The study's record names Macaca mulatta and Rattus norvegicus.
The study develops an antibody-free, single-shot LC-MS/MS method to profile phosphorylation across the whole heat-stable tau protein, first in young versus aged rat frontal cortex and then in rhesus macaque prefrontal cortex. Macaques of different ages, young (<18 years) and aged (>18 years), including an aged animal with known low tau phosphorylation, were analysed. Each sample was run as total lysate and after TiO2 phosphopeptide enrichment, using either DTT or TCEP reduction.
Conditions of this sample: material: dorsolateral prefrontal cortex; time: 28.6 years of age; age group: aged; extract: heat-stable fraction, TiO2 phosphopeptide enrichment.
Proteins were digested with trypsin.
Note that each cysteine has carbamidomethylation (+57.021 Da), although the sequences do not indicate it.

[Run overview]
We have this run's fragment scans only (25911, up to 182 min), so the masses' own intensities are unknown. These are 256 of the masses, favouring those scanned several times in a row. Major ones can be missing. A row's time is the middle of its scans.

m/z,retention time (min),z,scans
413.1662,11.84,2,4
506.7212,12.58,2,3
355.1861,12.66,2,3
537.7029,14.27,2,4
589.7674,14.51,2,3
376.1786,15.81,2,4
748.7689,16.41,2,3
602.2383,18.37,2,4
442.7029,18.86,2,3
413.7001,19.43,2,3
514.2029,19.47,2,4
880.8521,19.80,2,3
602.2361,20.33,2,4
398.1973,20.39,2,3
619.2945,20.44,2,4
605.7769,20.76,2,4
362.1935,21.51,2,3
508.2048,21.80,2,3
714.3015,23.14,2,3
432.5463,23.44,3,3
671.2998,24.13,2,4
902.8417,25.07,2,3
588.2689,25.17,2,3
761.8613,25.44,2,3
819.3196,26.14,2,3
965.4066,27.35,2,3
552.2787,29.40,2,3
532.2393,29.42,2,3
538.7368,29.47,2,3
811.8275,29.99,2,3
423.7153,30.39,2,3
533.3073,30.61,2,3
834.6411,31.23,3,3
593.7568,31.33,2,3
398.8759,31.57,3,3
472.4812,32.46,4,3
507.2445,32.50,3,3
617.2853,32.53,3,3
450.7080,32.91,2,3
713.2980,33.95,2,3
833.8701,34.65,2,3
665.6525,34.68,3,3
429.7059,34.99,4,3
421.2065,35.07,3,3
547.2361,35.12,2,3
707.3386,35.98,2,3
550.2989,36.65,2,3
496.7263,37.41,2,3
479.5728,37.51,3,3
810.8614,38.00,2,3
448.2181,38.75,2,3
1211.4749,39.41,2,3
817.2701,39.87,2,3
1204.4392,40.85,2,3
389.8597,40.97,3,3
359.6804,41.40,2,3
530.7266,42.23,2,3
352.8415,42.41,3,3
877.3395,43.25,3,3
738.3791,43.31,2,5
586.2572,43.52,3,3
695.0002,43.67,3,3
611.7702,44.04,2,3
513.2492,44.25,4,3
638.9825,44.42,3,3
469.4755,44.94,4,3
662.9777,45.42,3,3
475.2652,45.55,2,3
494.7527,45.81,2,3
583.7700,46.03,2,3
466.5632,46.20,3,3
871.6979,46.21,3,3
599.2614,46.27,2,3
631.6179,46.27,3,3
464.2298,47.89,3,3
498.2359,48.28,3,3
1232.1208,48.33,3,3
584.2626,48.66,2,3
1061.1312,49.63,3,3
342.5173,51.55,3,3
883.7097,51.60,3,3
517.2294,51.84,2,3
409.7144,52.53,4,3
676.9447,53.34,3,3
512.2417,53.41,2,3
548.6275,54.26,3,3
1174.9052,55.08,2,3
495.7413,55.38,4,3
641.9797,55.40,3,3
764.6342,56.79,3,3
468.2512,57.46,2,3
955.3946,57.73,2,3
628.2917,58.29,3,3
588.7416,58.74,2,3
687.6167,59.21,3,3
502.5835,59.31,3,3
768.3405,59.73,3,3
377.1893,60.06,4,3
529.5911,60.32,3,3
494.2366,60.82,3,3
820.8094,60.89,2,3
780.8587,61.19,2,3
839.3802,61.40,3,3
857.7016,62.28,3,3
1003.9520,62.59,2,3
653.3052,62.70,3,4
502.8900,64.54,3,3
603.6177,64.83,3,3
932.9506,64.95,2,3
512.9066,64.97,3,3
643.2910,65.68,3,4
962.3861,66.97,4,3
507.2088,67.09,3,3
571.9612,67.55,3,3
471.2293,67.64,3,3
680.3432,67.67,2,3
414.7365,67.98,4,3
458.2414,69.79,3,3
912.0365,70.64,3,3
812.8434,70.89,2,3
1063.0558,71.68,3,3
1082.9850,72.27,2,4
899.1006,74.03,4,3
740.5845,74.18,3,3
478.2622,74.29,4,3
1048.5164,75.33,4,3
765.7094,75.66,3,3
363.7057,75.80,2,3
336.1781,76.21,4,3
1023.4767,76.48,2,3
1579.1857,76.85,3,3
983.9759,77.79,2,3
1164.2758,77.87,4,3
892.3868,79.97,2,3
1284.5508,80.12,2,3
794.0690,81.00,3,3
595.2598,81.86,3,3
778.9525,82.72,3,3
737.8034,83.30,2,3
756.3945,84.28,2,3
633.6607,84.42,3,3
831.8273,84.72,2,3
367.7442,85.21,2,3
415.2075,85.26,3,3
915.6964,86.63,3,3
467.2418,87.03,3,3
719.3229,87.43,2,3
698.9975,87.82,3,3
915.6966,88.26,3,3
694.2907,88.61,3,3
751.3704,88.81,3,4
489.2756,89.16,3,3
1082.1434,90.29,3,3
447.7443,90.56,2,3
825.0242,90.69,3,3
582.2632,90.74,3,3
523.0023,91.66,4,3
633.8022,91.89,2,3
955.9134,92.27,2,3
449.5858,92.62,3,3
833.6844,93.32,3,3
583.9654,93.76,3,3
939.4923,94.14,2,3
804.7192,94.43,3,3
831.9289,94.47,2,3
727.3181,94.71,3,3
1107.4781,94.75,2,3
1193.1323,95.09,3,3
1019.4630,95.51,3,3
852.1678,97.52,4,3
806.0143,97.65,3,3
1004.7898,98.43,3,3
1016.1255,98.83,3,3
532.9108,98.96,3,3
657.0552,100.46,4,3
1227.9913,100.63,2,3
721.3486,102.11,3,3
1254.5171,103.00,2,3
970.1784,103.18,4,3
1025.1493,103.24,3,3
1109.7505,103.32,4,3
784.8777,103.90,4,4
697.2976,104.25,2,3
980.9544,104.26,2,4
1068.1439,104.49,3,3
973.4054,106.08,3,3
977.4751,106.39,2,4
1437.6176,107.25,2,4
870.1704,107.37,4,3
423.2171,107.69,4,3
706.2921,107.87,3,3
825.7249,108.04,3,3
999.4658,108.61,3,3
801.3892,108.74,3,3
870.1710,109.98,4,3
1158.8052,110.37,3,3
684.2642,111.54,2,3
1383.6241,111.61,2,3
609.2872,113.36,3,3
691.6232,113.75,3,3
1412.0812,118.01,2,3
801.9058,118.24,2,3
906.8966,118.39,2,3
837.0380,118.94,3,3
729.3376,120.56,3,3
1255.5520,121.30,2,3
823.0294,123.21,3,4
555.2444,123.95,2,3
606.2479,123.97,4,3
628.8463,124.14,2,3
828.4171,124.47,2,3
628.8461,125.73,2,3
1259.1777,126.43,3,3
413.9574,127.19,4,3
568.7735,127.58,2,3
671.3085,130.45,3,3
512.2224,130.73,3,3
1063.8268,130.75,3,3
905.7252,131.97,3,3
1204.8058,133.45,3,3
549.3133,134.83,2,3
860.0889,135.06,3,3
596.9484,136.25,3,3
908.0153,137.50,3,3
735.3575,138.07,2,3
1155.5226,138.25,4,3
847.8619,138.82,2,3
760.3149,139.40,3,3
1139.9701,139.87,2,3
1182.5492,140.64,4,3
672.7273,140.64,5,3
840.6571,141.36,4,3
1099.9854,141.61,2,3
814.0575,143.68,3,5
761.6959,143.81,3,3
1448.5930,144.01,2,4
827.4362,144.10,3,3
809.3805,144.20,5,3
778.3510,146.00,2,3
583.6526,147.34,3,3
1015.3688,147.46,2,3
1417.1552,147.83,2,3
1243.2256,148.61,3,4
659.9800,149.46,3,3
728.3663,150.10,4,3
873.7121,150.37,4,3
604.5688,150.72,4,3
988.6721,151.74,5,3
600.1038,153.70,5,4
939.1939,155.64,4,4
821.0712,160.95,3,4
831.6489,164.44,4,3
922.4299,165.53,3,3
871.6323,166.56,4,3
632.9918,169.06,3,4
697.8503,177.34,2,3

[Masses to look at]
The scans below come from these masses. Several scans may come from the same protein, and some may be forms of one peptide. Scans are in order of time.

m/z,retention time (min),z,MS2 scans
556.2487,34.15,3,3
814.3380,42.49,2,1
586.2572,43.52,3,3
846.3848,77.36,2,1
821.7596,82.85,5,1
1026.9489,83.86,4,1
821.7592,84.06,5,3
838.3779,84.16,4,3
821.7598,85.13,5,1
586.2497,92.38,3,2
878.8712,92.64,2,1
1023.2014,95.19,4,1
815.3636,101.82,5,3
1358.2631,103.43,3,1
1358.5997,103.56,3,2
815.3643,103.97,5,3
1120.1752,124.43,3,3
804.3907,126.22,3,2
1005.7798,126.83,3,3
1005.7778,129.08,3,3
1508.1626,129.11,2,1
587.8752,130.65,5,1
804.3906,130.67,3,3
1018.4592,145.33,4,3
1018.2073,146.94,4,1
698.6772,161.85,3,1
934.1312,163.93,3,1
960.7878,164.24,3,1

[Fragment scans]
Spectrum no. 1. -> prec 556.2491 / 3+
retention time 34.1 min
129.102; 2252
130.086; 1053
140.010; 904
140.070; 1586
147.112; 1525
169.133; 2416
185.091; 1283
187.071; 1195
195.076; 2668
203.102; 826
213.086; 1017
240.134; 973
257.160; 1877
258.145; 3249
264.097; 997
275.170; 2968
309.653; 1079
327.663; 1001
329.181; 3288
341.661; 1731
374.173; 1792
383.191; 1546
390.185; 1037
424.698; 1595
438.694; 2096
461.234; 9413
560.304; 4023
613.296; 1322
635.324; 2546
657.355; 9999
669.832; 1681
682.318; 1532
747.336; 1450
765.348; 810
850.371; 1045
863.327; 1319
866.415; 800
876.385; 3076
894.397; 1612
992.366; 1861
Ion assignments: 147.112 [y1 +K] | 275.170 [y2 +Q] | 461.234 [y4 +GE] | 560.304 [y5 +V] | 657.355 [y6 +P] | 329.181 [y6++] | 635.324 [y11++] | 129.102 [y1-H2O] | 130.086 [y1-NH3] | 257.160 [y2-H2O] | 258.145 [y2-NH3] | 669.832 [y12-H3PO4++] | 213.086 [b2-H2O] | 327.663 [b6-H3PO4++] | 863.327 [b7-H2O] | 992.366 [b8-H2O] | 203.102 [a2] | 187.071 [int(GE)] | 383.191 [int(EPVG)] | 613.296 [int(PTREE)]
Leading candidate: ETS(ph)PTREEPVGEQK
Est. probability: 0.95

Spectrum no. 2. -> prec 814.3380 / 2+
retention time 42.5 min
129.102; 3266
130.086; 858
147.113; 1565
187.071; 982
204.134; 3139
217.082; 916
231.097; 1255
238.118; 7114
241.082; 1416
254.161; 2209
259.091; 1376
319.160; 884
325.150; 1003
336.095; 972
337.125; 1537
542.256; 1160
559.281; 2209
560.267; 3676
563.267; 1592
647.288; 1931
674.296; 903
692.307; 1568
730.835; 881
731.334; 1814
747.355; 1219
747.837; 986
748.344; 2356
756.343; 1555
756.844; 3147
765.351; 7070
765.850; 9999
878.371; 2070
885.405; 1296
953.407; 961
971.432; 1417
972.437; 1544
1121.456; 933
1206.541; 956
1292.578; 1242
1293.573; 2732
Ion assignments: 147.113 [y1 +K] | 204.134 [y2 +G] | 559.281 [y6] | 747.355 [y8 +ST] | 1292.578 [y13] | 730.835 [y15++ +PA] | 336.095 [b3 +S(ph)PA] | 129.102 [y1-H2O] | 130.086 [y1-NH3] | 542.256 [y6-NH3] | 238.118 [b3-H3PO4] | 325.150 [b4-H3PO4] | 971.432 [b10-H3PO4] | 692.307 [b15-H3PO4++] | 765.351 [p-H3PO4++] | 765.850 [p-H3PO4++ 13C] | 972.437 [b10-H3PO4 13C]
Leading candidate: S(ph)PASSFSHSTPSGNGK
Est. probability: 0.90

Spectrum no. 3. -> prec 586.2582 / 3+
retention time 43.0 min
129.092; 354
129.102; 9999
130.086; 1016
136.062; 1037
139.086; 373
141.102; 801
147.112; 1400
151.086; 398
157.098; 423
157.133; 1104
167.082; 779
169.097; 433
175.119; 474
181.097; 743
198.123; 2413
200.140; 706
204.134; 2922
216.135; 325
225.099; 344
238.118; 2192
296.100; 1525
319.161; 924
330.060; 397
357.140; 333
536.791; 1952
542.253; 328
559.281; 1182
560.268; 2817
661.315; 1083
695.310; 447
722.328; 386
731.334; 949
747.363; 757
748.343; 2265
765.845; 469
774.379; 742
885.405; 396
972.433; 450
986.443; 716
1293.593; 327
Ion assignments: 147.112 [y1 +K] | 204.134 [y2 +G] | 319.161 [y3 +N(deam)] | 560.268 [y6 +PSG] | 661.315 [y7 +T] | 748.343 [y8 +S] | 885.405 [y9 +H] | 972.433 [y10 +S] | 216.135 [b2 +KS] | 157.098 [b3++ +P] | 129.102 [y1-H2O] | 130.086 [y1-NH3] | 542.253 [y6-H2O] | 722.328 [y15-H3PO4++] | 765.845 [y16-H3PO4++] | 198.123 [b2-H2O] | 774.379 [b8-H3PO4] | 141.102 [int(PA-CO)] | 169.097 [int(PA)] | 225.099 [int(SH)] | 357.140 [int(PSGN(deam))]
Leading candidate: KSPAS(ph)SFSHSTPSGN(deam)GK
Est. probability: 0.90

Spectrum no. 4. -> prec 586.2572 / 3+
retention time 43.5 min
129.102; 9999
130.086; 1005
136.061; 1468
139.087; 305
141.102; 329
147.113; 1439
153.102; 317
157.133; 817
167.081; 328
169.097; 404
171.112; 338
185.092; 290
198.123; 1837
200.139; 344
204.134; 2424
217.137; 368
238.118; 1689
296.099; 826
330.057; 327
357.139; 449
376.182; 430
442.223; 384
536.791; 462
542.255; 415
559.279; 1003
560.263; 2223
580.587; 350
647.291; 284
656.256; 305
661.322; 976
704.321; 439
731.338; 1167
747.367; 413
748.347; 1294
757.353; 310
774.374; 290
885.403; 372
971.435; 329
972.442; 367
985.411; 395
The same precursor as scan 3. A modification may sit on another residue here, which would move the fragments between the two sites. The peaks in common include scan 3's y1, y2, y6, y7, y8, y9 and y10.
Ion assignments: 147.113 [y1 +K] | 204.134 [y2 +G] | 376.182 [y4 +GN(deam)] | 560.263 [y6 +PS] | 661.322 [y7 +T] | 748.347 [y8 +S] | 885.403 [y9 +H] | 972.442 [y10 +S] | 647.291 [y13++ +SSF] | 731.338 [y15++ +PA] | 296.099 [b2 +KS(ph)] | 129.102 [y1-H2O] | 130.086 [y1-NH3] | 542.255 [y6-H2O] | 198.123 [b2-H3PO4] | 774.374 [b8-H3PO4] | 580.587 [p-NH3+++] | 141.102 [int(PA-CO)] | 167.081 [int(PS-H2O)] | 169.097 [int(PA)] | 185.092 [int(PS)] | 357.139 [int(PSGN(deam))]
Leading candidate: KS(ph)PASSFSHSTPSGN(deam)GK
Est. probability: 0.90

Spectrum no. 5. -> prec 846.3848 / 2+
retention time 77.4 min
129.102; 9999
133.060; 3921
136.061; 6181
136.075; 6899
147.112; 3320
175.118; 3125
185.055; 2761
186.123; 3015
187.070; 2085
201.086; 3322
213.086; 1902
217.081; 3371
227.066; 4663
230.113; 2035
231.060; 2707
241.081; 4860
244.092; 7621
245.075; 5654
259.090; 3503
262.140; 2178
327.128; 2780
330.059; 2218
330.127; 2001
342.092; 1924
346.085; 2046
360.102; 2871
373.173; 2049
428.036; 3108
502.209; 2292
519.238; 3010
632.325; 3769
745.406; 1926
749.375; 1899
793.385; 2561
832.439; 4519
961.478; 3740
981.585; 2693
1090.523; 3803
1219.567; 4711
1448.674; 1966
Ion assignments: 147.112 [y1 +K] | 262.140 [y2 +D] | 519.238 [y4 +QE] | 632.325 [y5 +L] | 745.406 [y6 +L] | 832.439 [y7 +S] | 961.478 [y8 +E] | 1090.523 [y9 +Q(deam)] | 1219.567 [y10 +E] | 1448.674 [y12 +TQ] | 244.092 [b2 +DQ] | 129.102 [y1-H2O] | 373.173 [y3-H2O] | 502.209 [y4-NH3] | 227.066 [b2-NH3] | 327.128 [b3-H2O]
Leading candidate: DQTQEQ(deam)ESLLQEDK
Est. probability: 0.99

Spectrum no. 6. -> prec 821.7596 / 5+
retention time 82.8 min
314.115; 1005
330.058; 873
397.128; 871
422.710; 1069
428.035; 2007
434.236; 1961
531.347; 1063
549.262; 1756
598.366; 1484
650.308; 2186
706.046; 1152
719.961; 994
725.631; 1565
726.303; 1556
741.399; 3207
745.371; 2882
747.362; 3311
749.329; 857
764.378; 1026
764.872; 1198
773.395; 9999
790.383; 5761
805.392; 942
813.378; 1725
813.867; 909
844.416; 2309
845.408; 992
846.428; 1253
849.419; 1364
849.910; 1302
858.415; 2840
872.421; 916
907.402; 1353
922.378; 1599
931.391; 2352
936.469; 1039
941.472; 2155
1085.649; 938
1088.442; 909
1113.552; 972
Ion assignments: 434.236 [y4] | 549.262 [y5 +D] | 650.308 [y6 +T] | 747.362 [y7 +P] | 844.416 [y8 +P] | 422.710 [y8++] | 907.402 [y17++] | 931.391 [b17++] | 1113.552 [y11-H3PO4] | 745.371 [y15-H3PO4++] | 858.415 [y17-H3PO4++] | 922.378 [b17-H2O++] | 1088.442 [b20-NH3++]
Leading candidate: EETGHLM(ox)QAEDTSHHAAPM(ox)SVPEPHAATVS(ph)PPTDGTTR
Est. probability: 0.55
Could also be: EETGHLM(ox)QAEDTSHHAAPM(ox)SVPEPHAAT(ph)VSPPTDGTTR (0.05)

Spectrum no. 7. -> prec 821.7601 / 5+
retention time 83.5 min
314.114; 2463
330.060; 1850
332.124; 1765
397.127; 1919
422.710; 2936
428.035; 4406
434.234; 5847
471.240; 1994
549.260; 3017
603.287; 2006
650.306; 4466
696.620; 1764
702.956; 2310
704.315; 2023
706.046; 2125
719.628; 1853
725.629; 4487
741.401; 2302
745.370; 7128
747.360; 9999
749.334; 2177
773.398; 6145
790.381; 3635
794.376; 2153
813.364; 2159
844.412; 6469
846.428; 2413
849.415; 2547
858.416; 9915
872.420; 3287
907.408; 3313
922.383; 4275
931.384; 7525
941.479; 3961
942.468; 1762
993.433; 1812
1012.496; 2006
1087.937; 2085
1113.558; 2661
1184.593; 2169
Ion assignments: 434.234 [y4] | 549.260 [y5 +D] | 650.306 [y6 +T] | 747.360 [y7 +P] | 844.412 [y8 +P] | 422.710 [y8++] | 907.408 [y17++] | 931.384 [b17++] | 1012.496 [y10-H3PO4] | 1113.558 [y11-H3PO4] | 1184.593 [y12-H3PO4] | 745.370 [y15-H3PO4++] | 858.416 [y17-H3PO4++] | 922.383 [b17-H2O++] | 1087.937 [b20-H2O++] | 314.114 [int(PM(ox)S-H2O)] | 332.124 [int(PM(ox)S)] | 603.287 [int(PEPHAA)]
Leading candidate: EETGHLM(ox)QAEDTSHHAAPM(ox)SVPEPHAATVS(ph)PPTDGTTR
Est. probability: 0.85
Could also be: EETGHLM(ox)QAEDTSHHAAPM(ox)SVPEPHAAT(ph)VSPPTDGTTR (0.05)

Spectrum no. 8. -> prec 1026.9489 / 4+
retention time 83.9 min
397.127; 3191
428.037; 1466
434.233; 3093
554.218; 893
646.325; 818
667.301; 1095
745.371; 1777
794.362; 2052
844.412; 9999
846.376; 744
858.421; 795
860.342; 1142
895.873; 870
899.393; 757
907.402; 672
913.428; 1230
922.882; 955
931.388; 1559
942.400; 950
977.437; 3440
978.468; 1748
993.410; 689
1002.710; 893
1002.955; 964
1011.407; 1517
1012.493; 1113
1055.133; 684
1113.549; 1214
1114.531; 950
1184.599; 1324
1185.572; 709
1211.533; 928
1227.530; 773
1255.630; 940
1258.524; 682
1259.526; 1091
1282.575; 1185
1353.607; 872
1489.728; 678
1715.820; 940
The same neutral mass as scan 7, at another charge and at about the same time. The peaks in common include scan 7's b17++, y4, y8 and y17++.
Ion assignments: 434.233 [y4] | 844.412 [y8] | 1011.407 [y9 +S(ph)] | 1211.533 [y11 +TV] | 1282.575 [y12 +A] | 1353.607 [y13 +A] | 794.362 [y15++ +PH] | 907.402 [y17++ +PE] | 1055.133 [y30+++] | 554.218 [b5] | 667.301 [b6 +L] | 942.400 [b8 +M(ox)Q] | 860.342 [b15++] | 895.873 [b16++ +A] | 931.388 [b17++ +A] | 1259.526 [b23++] | 913.428 [y9-H3PO4] | 993.410 [y9-H2O] | 1012.493 [y10-H3PO4] | 1113.549 [y11-H3PO4] | 1184.599 [y12-H3PO4] | 1255.630 [y13-H3PO4] | 1489.728 [y15-H3PO4] | 745.371 [y15-H3PO4++] | 1715.820 [y17-H3PO4] | 858.421 [y17-H3PO4++] | 922.882 [b17-NH3++]
Leading candidate: EETGHLM(ox)QAEDTSHHAAPM(ox)SVPEPHAATVS(ph)PPTDGTTR
Est. probability: 0.90

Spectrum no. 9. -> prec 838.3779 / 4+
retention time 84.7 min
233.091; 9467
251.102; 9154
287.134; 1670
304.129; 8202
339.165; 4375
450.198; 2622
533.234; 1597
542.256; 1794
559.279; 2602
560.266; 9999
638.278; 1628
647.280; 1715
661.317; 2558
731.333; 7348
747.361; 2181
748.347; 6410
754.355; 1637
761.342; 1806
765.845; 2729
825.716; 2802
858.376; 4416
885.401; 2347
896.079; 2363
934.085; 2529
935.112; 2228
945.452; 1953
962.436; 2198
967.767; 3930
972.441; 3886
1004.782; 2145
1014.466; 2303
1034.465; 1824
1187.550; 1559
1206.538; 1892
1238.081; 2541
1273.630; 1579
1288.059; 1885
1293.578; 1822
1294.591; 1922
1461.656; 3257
Relative to scan 3, this peptide measures about 1593.73 Da heavier. The peaks in common include that scan's y6, y7, y8, y9 and y10.
Ion assignments: 560.266 [y6] | 661.317 [y7 +T] | 748.347 [y8 +S] | 885.401 [y9 +H] | 972.441 [y10 +S] | 1206.538 [y12 +SF] | 1293.578 [y13 +S] | 1461.656 [y15 +PA] | 731.333 [y15++] | 858.376 [y24+++] | 896.079 [y25+++ +I] | 934.085 [y26+++ +N] | 967.767 [y27+++ +T] | 251.102 [b2 +YS] | 450.198 [b4 +AQ] | 542.256 [y6-H2O] | 638.278 [y13-H2O++] | 765.845 [y16-H2O++] | 1187.550 [y23-H3PO4++] | 1238.081 [y24-H3PO4++] | 233.091 [b2-H2O] | 304.129 [b3-H2O] | 533.234 [b5-H2O] | 761.342 [b7-NH3] | 287.134 [int(SAQ)] | 1294.591 [y13 13C]
Leading candidate: YSAQTNITDES(ph)LDRKSPASSFSHSTPSGN(deam)GK
Est. probability: 0.90

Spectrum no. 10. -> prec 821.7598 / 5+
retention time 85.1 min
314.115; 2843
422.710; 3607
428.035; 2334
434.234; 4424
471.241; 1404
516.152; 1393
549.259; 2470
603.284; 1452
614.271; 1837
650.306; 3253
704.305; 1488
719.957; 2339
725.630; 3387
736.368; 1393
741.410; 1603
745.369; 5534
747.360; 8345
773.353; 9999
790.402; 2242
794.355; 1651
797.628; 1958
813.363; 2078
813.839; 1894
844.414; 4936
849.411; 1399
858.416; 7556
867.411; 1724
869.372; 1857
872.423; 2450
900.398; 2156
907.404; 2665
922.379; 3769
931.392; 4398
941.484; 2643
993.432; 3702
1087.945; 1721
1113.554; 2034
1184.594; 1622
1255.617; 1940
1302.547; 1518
Same precursor as scan 7, but 2 min later. Shared peaks include scan 7's b17++, y4, y5, y6, y7, y8, y8++ and y17++.
Ion assignments: 434.234 [y4] | 549.259 [y5 +D] | 650.306 [y6 +T] | 747.360 [y7 +P] | 844.414 [y8 +P] | 422.710 [y8++] | 794.355 [y15++] | 907.404 [y17++ +PE] | 931.392 [b17++] | 1113.554 [y11-H3PO4] | 1184.594 [y12-H3PO4] | 1255.617 [y13-H3PO4] | 745.369 [y15-H3PO4++] | 858.416 [y17-H3PO4++] | 922.379 [b17-H2O++] | 1087.945 [b20-H2O++] | 603.284 [int(PEPHAA)]
Leading candidate: EETGHLM(ox)QAEDTSHHAAPM(ox)SVPEPHAATVS(ph)PPTDGTTR
Est. probability: 0.65
Could also be: EETGHLM(ox)QAEDTSHHAAPM(ox)SVPEPHAAT(ph)VSPPTDGTTR (0.25)

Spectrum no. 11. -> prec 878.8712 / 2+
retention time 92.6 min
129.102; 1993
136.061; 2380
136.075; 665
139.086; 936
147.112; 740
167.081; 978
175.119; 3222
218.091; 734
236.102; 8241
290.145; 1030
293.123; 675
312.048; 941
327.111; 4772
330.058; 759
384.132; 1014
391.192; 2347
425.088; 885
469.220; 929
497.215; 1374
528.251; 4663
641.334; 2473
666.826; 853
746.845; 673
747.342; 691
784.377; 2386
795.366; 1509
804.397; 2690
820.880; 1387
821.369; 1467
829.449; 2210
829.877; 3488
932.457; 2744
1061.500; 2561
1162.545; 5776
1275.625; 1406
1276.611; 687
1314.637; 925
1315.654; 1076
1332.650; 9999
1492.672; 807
Ion assignments: 175.119 [y1 +R] | 290.145 [y2 +D] | 391.192 [y3 +T] | 528.251 [y4 +H] | 641.334 [y5 +L] | 804.397 [y6 +Y] | 932.457 [y7 +Q] | 1061.500 [y8 +E] | 1162.545 [y9 +T] | 1275.625 [y10 +L] | 1332.650 [y11 +G] | 666.826 [y11++] | 1492.672 [y12 +C] | 746.845 [y12++] | 795.366 [y13++ +P] | 425.088 [b3 +S(ph)PC] | 1314.637 [y11-H2O] | 167.081 [b2-H3PO4] | 327.111 [b3-H3PO4] | 384.132 [b4-H3PO4] | 497.215 [b5-H3PO4] | 829.877 [p-H3PO4++] | 136.075 [immonium Y] | 747.342 [y12++ 13C]
Leading candidate: S(ph)PCGLTEQYLHTDR
Est. probability: 0.99

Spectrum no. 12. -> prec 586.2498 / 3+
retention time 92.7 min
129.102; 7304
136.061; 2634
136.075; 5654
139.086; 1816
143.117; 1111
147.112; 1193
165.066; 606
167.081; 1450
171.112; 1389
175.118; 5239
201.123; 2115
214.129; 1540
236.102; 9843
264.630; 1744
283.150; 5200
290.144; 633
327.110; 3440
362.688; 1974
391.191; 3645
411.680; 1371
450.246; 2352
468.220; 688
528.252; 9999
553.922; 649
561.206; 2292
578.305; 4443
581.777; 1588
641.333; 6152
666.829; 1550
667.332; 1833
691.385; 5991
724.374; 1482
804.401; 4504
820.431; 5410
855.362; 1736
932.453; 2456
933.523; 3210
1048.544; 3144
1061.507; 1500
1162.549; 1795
The same neutral mass as scan 11, in a different charge state and at about the same time. Shared peaks include that scan's y3, y4, y5, y6, y7, y8, y9 and y11++.
Ion assignments: 175.118 [y1 +R] | 290.144 [y2 +D] | 391.191 [y3 +T] | 528.252 [y4 +H] | 264.630 [y4++] | 641.333 [y5 +L] | 804.401 [y6 +Y] | 932.453 [y7 +Q] | 1061.507 [y8 +E] | 1162.549 [y9 +T] | 581.777 [y9++] | 666.829 [y11++ +GL] | 167.081 [b2-H3PO4] | 327.110 [b3-H3PO4] | 855.362 [b8-H3PO4] | 143.117 [int(GL-CO)] | 171.112 [int(GL)] | 136.075 [immonium Y] | 667.332 [y11++ 13C]
Leading candidate: S(ph)PCGLTEQYLHTDR
Est. probability: 0.99

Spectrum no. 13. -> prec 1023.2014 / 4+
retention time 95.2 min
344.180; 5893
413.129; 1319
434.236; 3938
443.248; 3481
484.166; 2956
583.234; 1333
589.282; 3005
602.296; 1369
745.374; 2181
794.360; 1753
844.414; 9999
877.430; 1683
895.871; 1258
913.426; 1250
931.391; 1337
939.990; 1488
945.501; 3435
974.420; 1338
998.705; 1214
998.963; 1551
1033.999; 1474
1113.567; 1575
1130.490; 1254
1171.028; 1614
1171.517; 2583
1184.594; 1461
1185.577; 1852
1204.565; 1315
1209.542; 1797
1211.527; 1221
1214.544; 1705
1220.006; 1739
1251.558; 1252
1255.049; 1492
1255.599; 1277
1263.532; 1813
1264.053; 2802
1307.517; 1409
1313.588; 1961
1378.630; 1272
Ion assignments: 434.236 [y4] | 844.414 [y8] | 1211.527 [y11 +TVS(ph)] | 794.360 [y15++] | 895.871 [b16++] | 931.391 [b17++ +A] | 1184.594 [y12-H3PO4] | 745.374 [y15-H3PO4++] | 1313.588 [y25-H2O++]
Leading candidate: EETGHLM(ox)QAEDTSHHAAPMSVPEPHAATVS(ph)PPTDGTTR selected as M+1
Est. probability: 0.55

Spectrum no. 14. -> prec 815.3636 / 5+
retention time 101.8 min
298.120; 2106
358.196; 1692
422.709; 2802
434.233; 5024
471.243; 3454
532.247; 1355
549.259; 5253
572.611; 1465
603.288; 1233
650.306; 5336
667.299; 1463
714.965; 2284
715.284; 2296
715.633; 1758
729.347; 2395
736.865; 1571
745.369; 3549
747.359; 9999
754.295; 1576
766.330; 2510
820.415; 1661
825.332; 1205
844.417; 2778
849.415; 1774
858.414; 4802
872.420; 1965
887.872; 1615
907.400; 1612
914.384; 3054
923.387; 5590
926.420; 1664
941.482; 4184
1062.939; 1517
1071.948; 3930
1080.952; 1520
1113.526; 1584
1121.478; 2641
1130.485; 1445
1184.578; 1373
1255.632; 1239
Relative to scan 7, the neutral mass is about 31.98 Da lighter. Shared peaks include scan 7's y4, y5, y6, y7, y8, y8++ and y17++.
Ion assignments: 434.233 [y4] | 549.259 [y5 +D] | 650.306 [y6 +T] | 747.359 [y7 +P] | 844.417 [y8 +P] | 422.709 [y8++] | 907.400 [y17++] | 667.299 [b6] | 887.872 [b16++] | 923.387 [b17++ +A] | 1080.952 [b20++ +PMS] | 1130.485 [b21++ +V] | 729.347 [y7-H2O] | 1184.578 [y12-H3PO4] | 745.369 [y15-H3PO4++] | 858.414 [y17-H3PO4++] | 914.384 [b17-H2O++] | 1071.948 [b20-H2O++] | 1121.478 [b21-H2O++] | 532.247 [int(PEPHA)] | 603.288 [int(PEPHAA)]
Leading candidate: EETGHLMQAEDTSHHAAPMSVPEPHAATVS(ph)PPTDGTTR
Est. probability: 0.70
Could also be: EETGHLMQAEDTSHHAAPMSVPEPHAAT(ph)VSPPTDGTTR (0.20)

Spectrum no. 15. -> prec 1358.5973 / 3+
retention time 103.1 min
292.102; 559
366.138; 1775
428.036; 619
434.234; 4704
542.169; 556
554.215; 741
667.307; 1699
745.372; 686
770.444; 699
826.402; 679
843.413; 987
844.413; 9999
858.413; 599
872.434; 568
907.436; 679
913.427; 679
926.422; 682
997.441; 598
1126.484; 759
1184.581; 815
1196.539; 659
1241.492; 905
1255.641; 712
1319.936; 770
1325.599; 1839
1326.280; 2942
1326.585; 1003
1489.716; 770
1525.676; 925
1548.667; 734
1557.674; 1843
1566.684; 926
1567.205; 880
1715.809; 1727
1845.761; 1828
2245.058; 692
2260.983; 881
Ion assignments: 434.234 [y4] | 844.413 [y8] | 554.215 [b5] | 667.307 [b6 +L] | 926.422 [b8 +MQ] | 997.441 [b9 +A] | 1126.484 [b10 +E] | 1241.492 [b11 +D] | 1845.761 [b17] | 826.402 [y8-H2O] | 913.427 [y9-H3PO4] | 1184.581 [y12-H3PO4] | 1255.641 [y13-H3PO4] | 1489.716 [y15-H3PO4] | 745.372 [y15-H3PO4++] | 1715.809 [y17-H3PO4] | 858.413 [y17-H3PO4++] | 1548.667 [b14-H2O] | 1325.599 [p-H3PO4+++]
Leading candidate: EETGHLMQAEDTSHHAAPMSVPEPHAATVS(ph)PPTDGTTR selected as M+1
Est. probability: 0.85

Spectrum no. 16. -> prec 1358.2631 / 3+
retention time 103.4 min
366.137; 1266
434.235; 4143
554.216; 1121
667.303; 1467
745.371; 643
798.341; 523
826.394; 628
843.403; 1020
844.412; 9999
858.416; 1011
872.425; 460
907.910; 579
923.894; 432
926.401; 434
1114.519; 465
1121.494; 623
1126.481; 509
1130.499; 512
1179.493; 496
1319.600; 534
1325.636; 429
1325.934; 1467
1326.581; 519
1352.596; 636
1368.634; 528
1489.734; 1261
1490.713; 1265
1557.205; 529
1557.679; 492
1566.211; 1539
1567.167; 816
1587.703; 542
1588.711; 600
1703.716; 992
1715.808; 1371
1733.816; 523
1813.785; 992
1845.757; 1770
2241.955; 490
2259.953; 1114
Relative to scan 8, this peptide measures about 32.00 Da lighter. Recurring here: that scan's b5, b6, y4 and y8.
Ion assignments: 434.235 [y4] | 844.412 [y8] | 1587.703 [y15] | 1813.785 [y17 +PE] | 1114.519 [y21++] | 554.216 [b5] | 667.303 [b6 +L] | 798.341 [b7 +M] | 926.401 [b8 +Q] | 1126.481 [b10 +AE] | 1703.716 [b15] | 1845.757 [b17 +AA] | 2259.953 [b21] | 1130.499 [b21++] | 826.394 [y8-H2O] | 1489.734 [y15-H3PO4] | 745.371 [y15-H3PO4++] | 1715.808 [y17-H3PO4] | 858.416 [y17-H3PO4++] | 2241.955 [b21-H2O] | 1121.494 [b21-H2O++] | 1566.211 [b30-H3PO4++] | 1352.596 [p-NH3+++] | 1588.711 [y15 13C]
Leading candidate: EETGHLMQAEDTSHHAAPMSVPEPHAATVS(ph)PPTDGTTR
Est. probability: 0.80
Could also be: EETGHLMQAEDTSHHAAPMSVPEPHAAT(ph)VSPPTDGTTR (0.10)

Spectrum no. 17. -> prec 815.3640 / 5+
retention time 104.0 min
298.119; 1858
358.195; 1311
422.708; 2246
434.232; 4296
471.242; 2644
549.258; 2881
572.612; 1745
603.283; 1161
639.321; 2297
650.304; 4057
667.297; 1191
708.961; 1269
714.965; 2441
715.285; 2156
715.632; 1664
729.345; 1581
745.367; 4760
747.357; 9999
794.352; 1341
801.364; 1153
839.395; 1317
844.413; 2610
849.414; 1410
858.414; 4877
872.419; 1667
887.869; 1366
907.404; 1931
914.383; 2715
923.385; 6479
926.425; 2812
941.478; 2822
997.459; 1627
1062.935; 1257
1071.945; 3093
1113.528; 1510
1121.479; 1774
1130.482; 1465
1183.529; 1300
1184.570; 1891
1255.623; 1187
Compared with scan 7, this peptide measures about 31.98 Da lighter. Shared peaks include scan 7's y4, y5, y6, y7, y8, y8++ and y17++.
Ion assignments: 434.232 [y4] | 549.258 [y5 +D] | 650.304 [y6 +T] | 747.357 [y7 +P] | 844.413 [y8 +P] | 422.708 [y8++] | 794.352 [y15++] | 907.404 [y17++ +PE] | 667.297 [b6] | 715.285 [b13++] | 887.869 [b16++ +HHA] | 923.385 [b17++ +A] | 1130.482 [b21++] | 729.345 [y7-H2O] | 1184.570 [y12-H3PO4] | 1255.623 [y13-H3PO4] | 745.367 [y15-H3PO4++] | 858.414 [y17-H3PO4++] | 914.383 [b17-H2O++] | 1071.945 [b20-H2O++] | 1121.479 [b21-H2O++] | 603.283 [int(PEPHAA)]
Leading candidate: EETGHLMQAEDTSHHAAPMSVPEPHAATVS(ph)PPTDGTTR
Est. probability: 0.75
Could also be: EETGHLMQAEDTSHHAAPMSVPEPHAAT(ph)VSPPTDGTTR (0.10)

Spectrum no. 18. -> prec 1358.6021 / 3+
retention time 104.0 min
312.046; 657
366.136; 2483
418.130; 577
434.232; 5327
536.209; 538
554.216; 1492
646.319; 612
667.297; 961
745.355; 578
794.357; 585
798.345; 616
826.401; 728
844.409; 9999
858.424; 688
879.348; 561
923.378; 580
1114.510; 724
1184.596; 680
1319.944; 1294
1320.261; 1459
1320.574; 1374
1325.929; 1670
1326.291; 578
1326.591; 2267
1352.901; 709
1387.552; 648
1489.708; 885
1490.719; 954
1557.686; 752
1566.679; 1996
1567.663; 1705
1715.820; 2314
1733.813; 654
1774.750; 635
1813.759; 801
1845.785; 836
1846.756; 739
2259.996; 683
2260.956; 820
Ion assignments: 434.232 [y4] | 844.409 [y8] | 794.357 [y15++] | 1114.510 [y21++] | 554.216 [b5] | 667.297 [b6 +L] | 798.345 [b7 +M] | 1566.679 [b14] | 1774.750 [b16 +HA] | 1845.785 [b17 +A] | 923.378 [b17++] | 2259.996 [b21] | 826.401 [y8-H2O] | 1184.596 [y12-H3PO4] | 1715.820 [y17-H3PO4] | 858.424 [y17-H3PO4++] | 1489.708 [y29-H3PO4++] | 536.209 [b5-H2O] | 879.348 [b16-NH3++]
Leading candidate: EETGHLMQAEDTSHHAAPMSVPEPHAATVS(ph)PPTDGTTR selected as M+1
Est. probability: 0.80
Could also be: EETGHLMQAEDTSHHAAPMSVPEPHAAT(ph)VSPPTDGTTR selected as M+1 (0.10)

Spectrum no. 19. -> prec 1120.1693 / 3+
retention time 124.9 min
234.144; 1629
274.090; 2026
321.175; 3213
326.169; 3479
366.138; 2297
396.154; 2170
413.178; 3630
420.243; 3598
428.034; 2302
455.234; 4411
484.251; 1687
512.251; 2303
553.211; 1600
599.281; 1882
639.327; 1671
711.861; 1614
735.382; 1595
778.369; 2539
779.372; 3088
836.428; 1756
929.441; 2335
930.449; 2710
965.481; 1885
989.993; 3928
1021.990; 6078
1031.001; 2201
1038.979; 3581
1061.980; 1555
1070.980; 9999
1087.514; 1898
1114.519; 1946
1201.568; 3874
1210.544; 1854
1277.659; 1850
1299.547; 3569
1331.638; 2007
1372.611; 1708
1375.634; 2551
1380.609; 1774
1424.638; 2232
Ion assignments: 234.144 [y2 +SK] | 321.175 [y3 +S] | 420.243 [y4 +V] | 735.382 [y7 +SLD] | 836.428 [y8 +T] | 965.481 [y9 +E] | 1277.659 [y12 +PSK] | 639.327 [y12++] | 1380.609 [y25++] | 413.178 [b3 +WPE] | 512.251 [b4 +V] | 599.281 [b5 +S] | 1331.638 [y25-H3PO4++] | 484.251 [a4] | 1087.514 [p-H3PO4+++] | 326.169 [int(PEV)]
Leading candidate: WPEVSPEDTQSLSLSEES(ph)PSKETSLDVSSK
Est. probability: 0.55
Could also be: WPEVSPEDTQSLSLS(ph)EESPSKETSLDVSSK (0.15); WPEVSPEDTQSLS(ph)LSEESPSKETSLDVSSK (0.10); WPEVSPEDTQS(ph)LSLSEESPSKETSLDVSSK (0.05)

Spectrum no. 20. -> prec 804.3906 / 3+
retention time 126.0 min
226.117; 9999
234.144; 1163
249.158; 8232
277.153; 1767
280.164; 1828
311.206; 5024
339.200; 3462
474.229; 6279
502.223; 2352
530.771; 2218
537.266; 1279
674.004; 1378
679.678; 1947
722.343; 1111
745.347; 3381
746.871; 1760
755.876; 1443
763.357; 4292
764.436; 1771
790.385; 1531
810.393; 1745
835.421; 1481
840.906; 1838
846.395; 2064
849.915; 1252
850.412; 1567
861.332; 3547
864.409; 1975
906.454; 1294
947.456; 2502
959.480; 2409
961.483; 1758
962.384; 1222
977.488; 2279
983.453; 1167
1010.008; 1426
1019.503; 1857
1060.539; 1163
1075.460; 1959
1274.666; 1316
Ion assignments: 234.144 [y2 +SK] | 861.332 [y7] | 962.384 [y8 +T] | 1075.460 [y9 +L] | 277.153 [b2 +YL] | 537.266 [y5-H3PO4] | 763.357 [y7-H3PO4] | 864.409 [y8-H3PO4] | 977.488 [y9-H3PO4] | 755.876 [y14-H3PO4++] | 849.915 [y16-H3PO4++] | 906.454 [y17-H3PO4++] | 249.158 [a2] | 226.117 [int(PGA)] | 339.200 [int(LPGA)] | 850.412 [y16-H3PO4++ 13C]
Leading candidate: YLPGAITSPGEHILTPES(ph)SFSK
Est. probability: 0.45
Could also be: YLPGAITSPGEHILTPESS(ph)FSK (0.40)

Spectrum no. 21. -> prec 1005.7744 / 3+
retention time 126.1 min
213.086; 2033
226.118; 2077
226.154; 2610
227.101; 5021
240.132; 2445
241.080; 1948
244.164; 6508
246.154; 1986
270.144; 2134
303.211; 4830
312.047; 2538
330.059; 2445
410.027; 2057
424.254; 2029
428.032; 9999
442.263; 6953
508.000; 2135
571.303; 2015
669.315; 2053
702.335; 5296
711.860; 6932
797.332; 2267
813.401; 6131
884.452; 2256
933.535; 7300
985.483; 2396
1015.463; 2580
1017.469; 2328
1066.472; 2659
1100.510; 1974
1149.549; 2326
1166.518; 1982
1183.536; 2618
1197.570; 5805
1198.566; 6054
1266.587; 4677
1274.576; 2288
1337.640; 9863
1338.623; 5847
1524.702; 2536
Ion assignments: 244.164 [y2 +PK] | 442.263 [y4 +PT] | 571.303 [y5 +E] | 813.401 [y7 +NQ] | 884.452 [y8 +A] | 985.483 [y9 +T] | 1100.510 [y10 +D] | 1197.570 [y11 +P] | 1017.469 [y19++] | 226.154 [y2-H2O] | 424.254 [y4-H2O] | 1266.587 [y12-H3PO4] | 1337.640 [y13-H3PO4] | 669.315 [y13-H3PO4++] | 270.144 [b3-H3PO4] | 797.332 [b8-H3PO4] | 1183.536 [b12-H3PO4] | 1198.566 [y11 13C]
Leading candidate: SLS(ph)PDDAESLSVLSVAS(ph)PDTANQEPTPK
Est. probability: 0.50
Could also be: SLSPDDAESLS(ph)VLSVAS(ph)PDTANQEPTPK (0.10); S(ph)LSPDDAESLSVLSVAS(ph)PDTANQEPTPK (0.10); SLSPDDAESLSVLS(ph)VAS(ph)PDTANQEPTPK (0.10)

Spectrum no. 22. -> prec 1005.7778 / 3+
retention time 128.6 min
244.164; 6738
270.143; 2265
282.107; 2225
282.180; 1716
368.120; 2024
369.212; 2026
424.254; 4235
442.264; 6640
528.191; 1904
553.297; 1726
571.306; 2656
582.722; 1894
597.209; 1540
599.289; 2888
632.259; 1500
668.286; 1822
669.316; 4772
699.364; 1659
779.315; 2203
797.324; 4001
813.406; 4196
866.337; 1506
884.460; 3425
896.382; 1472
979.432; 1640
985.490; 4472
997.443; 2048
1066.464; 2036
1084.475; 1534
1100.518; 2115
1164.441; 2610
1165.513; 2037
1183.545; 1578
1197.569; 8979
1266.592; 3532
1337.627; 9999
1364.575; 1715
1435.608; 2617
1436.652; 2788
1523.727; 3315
Ion assignments: 244.164 [y2 +PK] | 442.264 [y4 +PT] | 571.306 [y5 +E] | 699.364 [y6 +Q] | 813.406 [y7 +N] | 985.490 [y9 +TA] | 1100.518 [y10 +D] | 1197.569 [y11 +P] | 599.289 [y11++] | 1364.575 [y12 +S(ph)] | 1435.608 [y13 +A] | 368.120 [b3 +SLS(ph)] | 424.254 [y4-H2O] | 553.297 [y5-H2O] | 1266.592 [y12-H3PO4] | 1337.627 [y13-H3PO4] | 669.316 [y13-H3PO4++] | 1523.727 [y15-H3PO4] | 270.143 [b3-H3PO4] | 668.286 [b7-H3PO4] | 797.324 [b8-H3PO4] | 997.443 [b10-H3PO4] | 1084.475 [b11-H3PO4] | 1164.441 [b11-H2O] | 1183.545 [b12-H3PO4] | 528.191 [int(PDDAE)]
Leading candidate: SLS(ph)PDDAESLSVLSVAS(ph)PDTANQEPTPK
Est. probability: 0.80
Could also be: S(ph)LSPDDAESLSVLSVAS(ph)PDTANQEPTPK (0.20)

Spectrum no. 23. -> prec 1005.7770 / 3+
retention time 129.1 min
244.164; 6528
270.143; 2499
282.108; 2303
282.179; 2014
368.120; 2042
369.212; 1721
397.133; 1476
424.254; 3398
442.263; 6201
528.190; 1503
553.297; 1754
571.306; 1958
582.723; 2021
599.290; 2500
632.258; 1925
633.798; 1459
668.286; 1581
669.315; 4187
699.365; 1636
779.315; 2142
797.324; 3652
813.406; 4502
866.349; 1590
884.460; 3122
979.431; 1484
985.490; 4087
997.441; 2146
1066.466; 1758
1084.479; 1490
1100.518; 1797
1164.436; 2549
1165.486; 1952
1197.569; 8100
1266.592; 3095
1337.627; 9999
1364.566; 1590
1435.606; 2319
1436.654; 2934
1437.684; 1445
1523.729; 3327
Ion assignments: 244.164 [y2 +PK] | 442.263 [y4 +PT] | 571.306 [y5 +E] | 699.365 [y6 +Q] | 813.406 [y7 +N] | 985.490 [y9 +TA] | 1100.518 [y10 +D] | 1197.569 [y11 +P] | 599.290 [y11++] | 1364.566 [y12 +S(ph)] | 1435.606 [y13 +A] | 368.120 [b3 +SLS(ph)] | 424.254 [y4-H2O] | 553.297 [y5-H2O] | 1266.592 [y12-H3PO4] | 633.798 [y12-H3PO4++] | 1337.627 [y13-H3PO4] | 669.315 [y13-H3PO4++] | 1523.729 [y15-H3PO4] | 270.143 [b3-H3PO4] | 668.286 [b7-H3PO4] | 797.324 [b8-H3PO4] | 997.441 [b10-H3PO4] | 1084.479 [b11-H3PO4] | 1164.436 [b11-H2O] | 528.190 [int(PDDAE)]
Leading candidate: SLS(ph)PDDAESLSVLSVAS(ph)PDTANQEPTPK
Est. probability: 0.80
Could also be: S(ph)LSPDDAESLSVLSVAS(ph)PDTANQEPTPK (0.15)

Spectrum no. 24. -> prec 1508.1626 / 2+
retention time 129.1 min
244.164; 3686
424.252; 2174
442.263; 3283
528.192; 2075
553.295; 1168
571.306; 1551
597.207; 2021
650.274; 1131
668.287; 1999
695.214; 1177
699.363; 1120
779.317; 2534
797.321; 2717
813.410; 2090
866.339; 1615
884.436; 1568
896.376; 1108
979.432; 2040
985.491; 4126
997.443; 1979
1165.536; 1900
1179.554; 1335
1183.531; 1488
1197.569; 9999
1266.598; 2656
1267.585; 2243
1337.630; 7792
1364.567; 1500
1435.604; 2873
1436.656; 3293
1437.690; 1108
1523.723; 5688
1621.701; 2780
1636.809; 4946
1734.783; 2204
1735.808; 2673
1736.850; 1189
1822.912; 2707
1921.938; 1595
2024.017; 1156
Ion assignments: 244.164 [y2 +PK] | 442.263 [y4 +PT] | 571.306 [y5 +E] | 699.363 [y6 +Q] | 813.410 [y7 +N] | 884.436 [y8 +A] | 985.491 [y9 +T] | 1197.569 [y11 +PD] | 1364.567 [y12 +S(ph)] | 1435.604 [y13 +A] | 1621.701 [y15 +SV] | 1734.783 [y16 +L] | 424.252 [y4-H2O] | 553.295 [y5-H2O] | 1179.554 [y11-H2O] | 1266.598 [y12-H3PO4] | 1337.630 [y13-H3PO4] | 1523.723 [y15-H3PO4] | 1636.809 [y16-H3PO4] | 1822.912 [y18-H3PO4] | 668.287 [b7-H3PO4] | 797.321 [b8-H3PO4] | 997.443 [b10-H3PO4] | 1183.531 [b12-H3PO4] | 528.192 [int(PDDAE)]
Leading candidate: SLS(ph)PDDAESLSVLSVAS(ph)PDTANQEPTPK
Est. probability: 0.90
Could also be: S(ph)LSPDDAESLSVLSVAS(ph)PDTANQEPTPK (0.05)

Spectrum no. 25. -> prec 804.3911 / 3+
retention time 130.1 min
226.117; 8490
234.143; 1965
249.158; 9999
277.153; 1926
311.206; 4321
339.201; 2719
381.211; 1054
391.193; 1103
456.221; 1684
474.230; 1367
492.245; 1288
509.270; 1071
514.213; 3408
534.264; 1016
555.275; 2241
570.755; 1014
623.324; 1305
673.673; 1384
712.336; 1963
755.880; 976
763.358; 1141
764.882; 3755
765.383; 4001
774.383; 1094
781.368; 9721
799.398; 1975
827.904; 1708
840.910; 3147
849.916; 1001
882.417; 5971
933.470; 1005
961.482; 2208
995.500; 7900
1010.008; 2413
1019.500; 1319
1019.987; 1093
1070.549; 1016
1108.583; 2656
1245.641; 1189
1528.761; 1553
Ion assignments: 234.143 [y2 +SK] | 381.211 [y3 +F] | 555.275 [y5 +SS] | 781.368 [y7 +PE] | 882.417 [y8 +T] | 995.500 [y9 +L] | 1108.583 [y10 +I] | 1245.641 [y11 +H] | 623.324 [y11++] | 1528.761 [y14 +PGE] | 764.882 [y14++] | 712.336 [y20+++] | 277.153 [b2 +YL] | 763.358 [y7-H2O] | 755.880 [y14-H2O++] | 799.398 [y15-H3PO4++] | 849.916 [y16-H3PO4++] | 249.158 [a2] | 226.117 [int(PGA)] | 339.201 [int(LPGA)] | 534.264 [int(PGEHI)] | 765.383 [y14++ 13C]
Leading candidate: YLPGAITS(ph)PGEHILTPESSFSK
Est. probability: 0.98

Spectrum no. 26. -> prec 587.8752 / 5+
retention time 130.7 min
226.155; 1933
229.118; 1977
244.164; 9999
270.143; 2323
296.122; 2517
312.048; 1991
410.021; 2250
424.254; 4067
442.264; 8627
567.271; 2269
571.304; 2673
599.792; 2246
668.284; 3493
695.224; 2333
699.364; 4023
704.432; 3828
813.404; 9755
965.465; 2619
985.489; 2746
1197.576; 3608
Relative to scan 24, this peptide measures about 79.97 Da lighter. Shared peaks include that scan's y2, y4, y5, y6, y7, y9 and y11.
Ion assignments: 244.164 [y2 +PK] | 442.264 [y4 +PT] | 571.304 [y5 +E] | 699.364 [y6 +Q] | 813.404 [y7 +N] | 985.489 [y9 +TA] | 1197.576 [y11 +PD] | 695.224 [b6] | 226.155 [y2-H2O] | 424.254 [y4-H2O] | 270.143 [b3-H3PO4] | 668.284 [b7-H3PO4]
Leading candidate: SLS(ph)PDDAESLSVLSVASPDTANQEPTPK
Est. probability: 0.75
Could also be: S(ph)LSPDDAESLSVLSVASPDTANQEPTPK (0.15)

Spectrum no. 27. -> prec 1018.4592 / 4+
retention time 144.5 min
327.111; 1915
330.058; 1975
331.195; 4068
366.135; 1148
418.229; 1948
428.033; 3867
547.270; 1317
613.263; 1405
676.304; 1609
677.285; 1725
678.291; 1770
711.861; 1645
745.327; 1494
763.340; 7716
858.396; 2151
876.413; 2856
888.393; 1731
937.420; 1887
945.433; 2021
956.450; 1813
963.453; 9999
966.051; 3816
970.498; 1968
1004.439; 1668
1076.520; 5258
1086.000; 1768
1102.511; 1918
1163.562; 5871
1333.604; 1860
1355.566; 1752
Ion assignments: 331.195 [y3 +PSK] | 418.229 [y4 +S] | 547.270 [y5 +E] | 676.304 [y6 +E] | 763.340 [y7 +S] | 876.413 [y8 +L] | 963.453 [y9 +S] | 1076.520 [y10 +L] | 1163.562 [y11 +S] | 745.327 [y7-H2O] | 945.433 [y9-H2O] | 858.396 [y16-H2O++] | 327.111 [b3-H3PO4]
Leading candidate: S(ph)PCGLTEQYLHTDRWPEVSPEDTQSLSLSEESPSK selected as M+1
Est. probability: 0.50
Could also be: SPCGLTEQYLHTDRWPEVS(ph)PEDTQSLSLSEESPSK selected as M+1 (0.25); SPCGLTEQYLHTDRWPEVSPEDT(ph)QSLSLSEESPSK selected as M+1 (0.05)

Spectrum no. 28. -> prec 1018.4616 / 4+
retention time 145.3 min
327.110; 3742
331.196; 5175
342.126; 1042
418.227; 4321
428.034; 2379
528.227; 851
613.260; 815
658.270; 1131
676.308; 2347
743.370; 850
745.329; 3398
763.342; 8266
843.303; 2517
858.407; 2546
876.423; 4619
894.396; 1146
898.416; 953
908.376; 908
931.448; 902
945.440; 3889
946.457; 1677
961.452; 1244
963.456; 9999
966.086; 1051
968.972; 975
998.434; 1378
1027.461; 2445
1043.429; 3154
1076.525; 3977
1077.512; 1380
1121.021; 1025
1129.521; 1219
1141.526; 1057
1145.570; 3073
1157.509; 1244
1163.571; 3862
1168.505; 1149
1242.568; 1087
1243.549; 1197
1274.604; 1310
Ion assignments: 331.196 [y3 +PSK] | 418.227 [y4 +S] | 676.308 [y6 +EE] | 763.342 [y7 +S] | 876.423 [y8 +L] | 963.456 [y9 +S] | 1163.571 [y11 +SL] | 745.329 [y7-H2O] | 858.407 [y8-H2O] | 945.440 [y9-H2O] | 1145.570 [y11-H2O] | 1274.604 [y12-NH3] | 327.110 [b3-H3PO4] | 342.126 [int(PED)]
Leading candidate: S(ph)PCGLTEQYLHTDRWPEVSPEDTQSLSLSEESPSK selected as M+1
Est. probability: 0.35
Could also be: SPCGLTEQYLHTDRWPEVS(ph)PEDTQSLSLSEESPSK selected as M+1 (0.20)

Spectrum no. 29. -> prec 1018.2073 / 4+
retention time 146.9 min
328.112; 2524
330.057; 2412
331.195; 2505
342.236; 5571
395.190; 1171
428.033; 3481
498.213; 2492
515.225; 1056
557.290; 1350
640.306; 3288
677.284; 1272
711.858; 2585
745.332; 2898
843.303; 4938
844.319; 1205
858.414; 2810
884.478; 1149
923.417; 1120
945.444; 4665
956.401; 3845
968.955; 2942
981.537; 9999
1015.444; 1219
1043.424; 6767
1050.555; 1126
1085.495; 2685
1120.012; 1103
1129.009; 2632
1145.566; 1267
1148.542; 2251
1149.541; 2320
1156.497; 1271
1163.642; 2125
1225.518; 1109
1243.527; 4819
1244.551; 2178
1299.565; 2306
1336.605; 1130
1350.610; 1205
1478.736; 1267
Ion assignments: 331.195 [y3 +PSK] | 843.303 [y7] | 956.401 [y8 +L] | 1043.424 [y9 +S] | 1156.497 [y10 +L] | 1243.527 [y11 +S] | 515.225 [b5] | 745.332 [b7 +TE] | 1149.541 [b10 +QYL] | 1085.495 [b18++] | 1129.009 [b19++ +S] | 1299.565 [b22++ +PED] | 1148.542 [b30+++] | 858.414 [y8-H3PO4] | 945.444 [y9-H3PO4] | 1145.566 [y11-H3PO4] | 1225.518 [y11-H2O] | 677.284 [y12-H2O++] | 1120.012 [b19-H2O++]
Leading candidate: SPCGLTEQYLHTDRWPEVSPEDTQSLSLSEES(ph)PSK
Est. probability: 0.80
Could also be: SPCGLTEQYLHTDRWPEVSPEDTQSLSLS(ph)EESPSK (0.05)

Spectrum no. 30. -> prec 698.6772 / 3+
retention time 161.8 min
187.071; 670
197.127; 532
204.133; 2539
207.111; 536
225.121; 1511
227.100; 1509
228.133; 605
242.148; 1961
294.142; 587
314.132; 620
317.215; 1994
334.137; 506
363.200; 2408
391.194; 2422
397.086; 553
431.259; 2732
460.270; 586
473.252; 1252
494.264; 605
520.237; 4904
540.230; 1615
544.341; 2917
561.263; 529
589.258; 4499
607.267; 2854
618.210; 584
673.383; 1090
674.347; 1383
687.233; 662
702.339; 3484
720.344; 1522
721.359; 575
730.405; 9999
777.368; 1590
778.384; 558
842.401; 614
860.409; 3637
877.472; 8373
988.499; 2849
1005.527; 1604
Ion assignments: 204.133 [y2 +GK] | 317.215 [y3 +L] | 431.259 [y4 +N] | 544.341 [y5 +L] | 673.383 [y6 +E] | 730.405 [y7 +G] | 877.472 [y8 +F] | 1005.527 [y9 +Q] | 225.121 [b2 +(pyro)-QL] | 618.210 [b5 +S(ph)PE] | 988.499 [y9-NH3] | 494.264 [y9-H2O++] | 207.111 [b2-H2O] | 294.142 [b3-H3PO4] | 391.194 [b4-H3PO4] | 520.237 [b5-H3PO4] | 607.267 [b6-H3PO4] | 687.233 [b6-H2O] | 720.344 [b7-H3PO4] | 777.368 [b8-H3PO4] | 197.127 [a2] | 187.071 [int(GE)] | 227.100 [int(PE)] | 228.133 [int(LN)] | 242.148 [int(LQ)] | 314.132 [int(PES)] | 334.137 [int(FGE)]
Leading candidate: (pyro)-QLS(ph)PESLGTLQFGELNLGK
Est. probability: 0.99

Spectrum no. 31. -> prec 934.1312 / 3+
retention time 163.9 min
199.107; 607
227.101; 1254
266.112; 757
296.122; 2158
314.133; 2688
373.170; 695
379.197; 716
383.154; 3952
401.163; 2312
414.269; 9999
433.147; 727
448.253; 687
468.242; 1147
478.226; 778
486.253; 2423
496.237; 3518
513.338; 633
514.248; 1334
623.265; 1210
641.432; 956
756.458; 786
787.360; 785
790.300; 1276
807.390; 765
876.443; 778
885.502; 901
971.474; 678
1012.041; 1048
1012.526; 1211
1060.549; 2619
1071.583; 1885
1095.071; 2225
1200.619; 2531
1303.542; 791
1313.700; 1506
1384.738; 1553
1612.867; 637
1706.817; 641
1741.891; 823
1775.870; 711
Ion assignments: 414.269 [y4] | 513.338 [y5 +V] | 641.432 [y6 +K] | 756.458 [y7 +D] | 885.502 [y8 +E] | 1071.583 [y9 +W] | 1200.619 [y10 +E] | 1313.700 [y11 +I] | 1384.738 [y12 +A] | 1612.867 [y14 +DI] | 1741.891 [y15 +E] | 1012.041 [y18++ +PAL] | 314.133 [b3 +SPE] | 401.163 [b4 +S] | 514.248 [b5 +L] | 1303.542 [b12] | 1095.071 [y20-H3PO4++] | 296.122 [b3-H2O] | 383.154 [b4-H2O] | 496.237 [b5-H2O] | 373.170 [a4] | 486.253 [a5] | 199.107 [int(PE-CO)] | 227.101 [int(PE)] | 433.147 [int(PS(ph)PA)]
Leading candidate: SPESLPS(ph)PALEDIAIEWEDKVPGLK
Est. probability: 0.99

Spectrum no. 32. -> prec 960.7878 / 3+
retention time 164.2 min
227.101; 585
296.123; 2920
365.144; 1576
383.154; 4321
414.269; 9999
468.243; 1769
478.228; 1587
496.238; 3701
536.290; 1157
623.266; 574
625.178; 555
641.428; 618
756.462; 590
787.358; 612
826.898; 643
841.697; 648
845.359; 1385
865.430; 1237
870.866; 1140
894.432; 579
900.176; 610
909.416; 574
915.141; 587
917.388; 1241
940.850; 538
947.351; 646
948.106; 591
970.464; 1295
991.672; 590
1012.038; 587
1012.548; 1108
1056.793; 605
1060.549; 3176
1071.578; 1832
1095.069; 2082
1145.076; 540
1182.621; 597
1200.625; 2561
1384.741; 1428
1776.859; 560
Compared with scan 31, the neutral mass is about 79.97 Da heavier. The peaks in common include scan 31's y4, y6, y7, y9, y10, y12 and y18++.
Ion assignments: 414.269 [y4] | 641.428 [y6 +KV] | 756.462 [y7 +D] | 1071.578 [y9 +WE] | 536.290 [y9++] | 1200.625 [y10 +E] | 1384.741 [y12 +AI] | 1012.038 [y18++] | 1182.621 [y10-H2O] | 1095.069 [y20-H3PO4++] | 296.123 [b3-H3PO4] | 383.154 [b4-H3PO4] | 496.238 [b5-H3PO4] | 227.101 [int(PE)] | 1012.548 [y18++ 13C]
Leading candidate: S(ph)PESLPS(ph)PALEDIAIEWEDKVPGLK
Est. probability: 0.85
Could also be: SPES(ph)LPS(ph)PALEDIAIEWEDKVPGLK (0.05)

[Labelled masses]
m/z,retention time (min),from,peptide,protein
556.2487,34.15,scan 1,ETS(ph)PTREEPVGEQK,Microtubule associated protein 1A (G7MX09)
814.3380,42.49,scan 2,S(ph)PASSFSHSTPSGNGK,Microtubule associated protein 1A (G7MX09)
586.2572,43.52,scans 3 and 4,KSPAS(ph)SFSHSTPSGN(deam)GK,Microtubule associated protein 1A (G7MX09)
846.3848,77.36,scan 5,DQTQEQ(deam)ESLLQEDK,Microtubule associated protein 1A (G7MX09)
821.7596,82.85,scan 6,EETGHLM(ox)QAEDTSHHAAPM(ox)SVPEPHAATVS(ph)PPTDGTTR (uncertain),"Microtubule associated protein 1A (G7MX09), if the peptide is right"
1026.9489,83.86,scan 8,EETGHLM(ox)QAEDTSHHAAPM(ox)SVPEPHAATVS(ph)PPTDGTTR,Microtubule associated protein 1A (G7MX09)
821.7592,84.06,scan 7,EETGHLM(ox)QAEDTSHHAAPM(ox)SVPEPHAATVS(ph)PPTDGTTR (site uncertain),Microtubule associated protein 1A (G7MX09)
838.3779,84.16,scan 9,YSAQTNITDES(ph)LDRKSPASSFSHSTPSGN(deam)GK,Microtubule associated protein 1A (G7MX09)
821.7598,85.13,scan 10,EETGHLM(ox)QAEDTSHHAAPM(ox)SVPEPHAATVS(ph)PPTDGTTR (site uncertain),Microtubule associated protein 1A (G7MX09)
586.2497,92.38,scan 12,S(ph)PCGLTEQYLHTDR,Microtubule associated protein 1A (G7MX09)
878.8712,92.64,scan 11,S(ph)PCGLTEQYLHTDR,Microtubule associated protein 1A (G7MX09)
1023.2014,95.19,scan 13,EETGHLM(ox)QAEDTSHHAAPMSVPEPHAATVS(ph)PPTDGTTR selected as M+1 (uncertain),"Microtubule associated protein 1A (G7MX09), if the peptide is right"
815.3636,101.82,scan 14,EETGHLMQAEDTSHHAAPMSVPEPHAATVS(ph)PPTDGTTR (site uncertain),Microtubule associated protein 1A (G7MX09)
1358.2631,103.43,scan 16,EETGHLMQAEDTSHHAAPMSVPEPHAATVS(ph)PPTDGTTR (site uncertain),Microtubule associated protein 1A (G7MX09)
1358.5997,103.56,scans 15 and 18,EETGHLMQAEDTSHHAAPMSVPEPHAATVS(ph)PPTDGTTR selected as M+1,Microtubule associated protein 1A (G7MX09)
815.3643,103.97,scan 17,EETGHLMQAEDTSHHAAPMSVPEPHAATVS(ph)PPTDGTTR (site uncertain),Microtubule associated protein 1A (G7MX09)
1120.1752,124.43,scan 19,WPEVSPEDTQSLSLSEES(ph)PSKETSLDVSSK (site uncertain),Microtubule associated protein 1A (G7MX09)
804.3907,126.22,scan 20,YLPGAITSPGEHILTPES(ph)SFSK (site uncertain),Microtubule associated protein 1A (G7MX09)
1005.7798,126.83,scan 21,SLS(ph)PDDAESLSVLSVAS(ph)PDTANQEPTPK (site uncertain),Microtubule associated protein 1A (G7MX09)
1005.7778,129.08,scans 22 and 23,SLS(ph)PDDAESLSVLSVAS(ph)PDTANQEPTPK (site uncertain),Microtubule associated protein 1A (G7MX09)
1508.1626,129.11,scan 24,SLS(ph)PDDAESLSVLSVAS(ph)PDTANQEPTPK (site uncertain),Microtubule associated protein 1A (G7MX09)
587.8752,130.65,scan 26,SLS(ph)PDDAESLSVLSVASPDTANQEPTPK (site uncertain),Microtubule associated protein 1A (G7MX09)
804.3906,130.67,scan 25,YLPGAITS(ph)PGEHILTPESSFSK,Microtubule associated protein 1A (G7MX09)
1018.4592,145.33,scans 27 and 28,S(ph)PCGLTEQYLHTDRWPEVSPEDTQSLSLSEESPSK selected as M+1 (only a guess),"Microtubule associated protein 1A (G7MX09), if the peptide is right"
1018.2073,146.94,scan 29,SPCGLTEQYLHTDRWPEVSPEDTQSLSLSEES(ph)PSK (site uncertain),Microtubule associated protein 1A (G7MX09)
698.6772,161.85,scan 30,(pyro)-QLS(ph)PESLGTLQFGELNLGK,Microtubule associated protein 1A (G7MX09)
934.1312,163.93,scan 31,SPESLPS(ph)PALEDIAIEWEDKVPGLK,Microtubule associated protein 1A (G7MX09)
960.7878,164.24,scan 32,S(ph)PESLPS(ph)PALEDIAIEWEDKVPGLK (site uncertain),Microtubule associated protein 1A (G7MX09)

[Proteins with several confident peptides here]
- Scans 1, 2, 3, 4, 5, 7, 8, 9, 10, 11, 12, 14, 15, 16, 17, 18, 19, 20, 21, 22, 23, 24, 25, 26, 29, 30, 31 and 32: 13 peptides of Microtubule associated protein 1A (EGK_17426, G7MX09). These scans cover residues 1382-1588, 1857-1870 and 1933-1946 of its 2992 residues. Scans 6, 13, 27 and 28 may belong here too.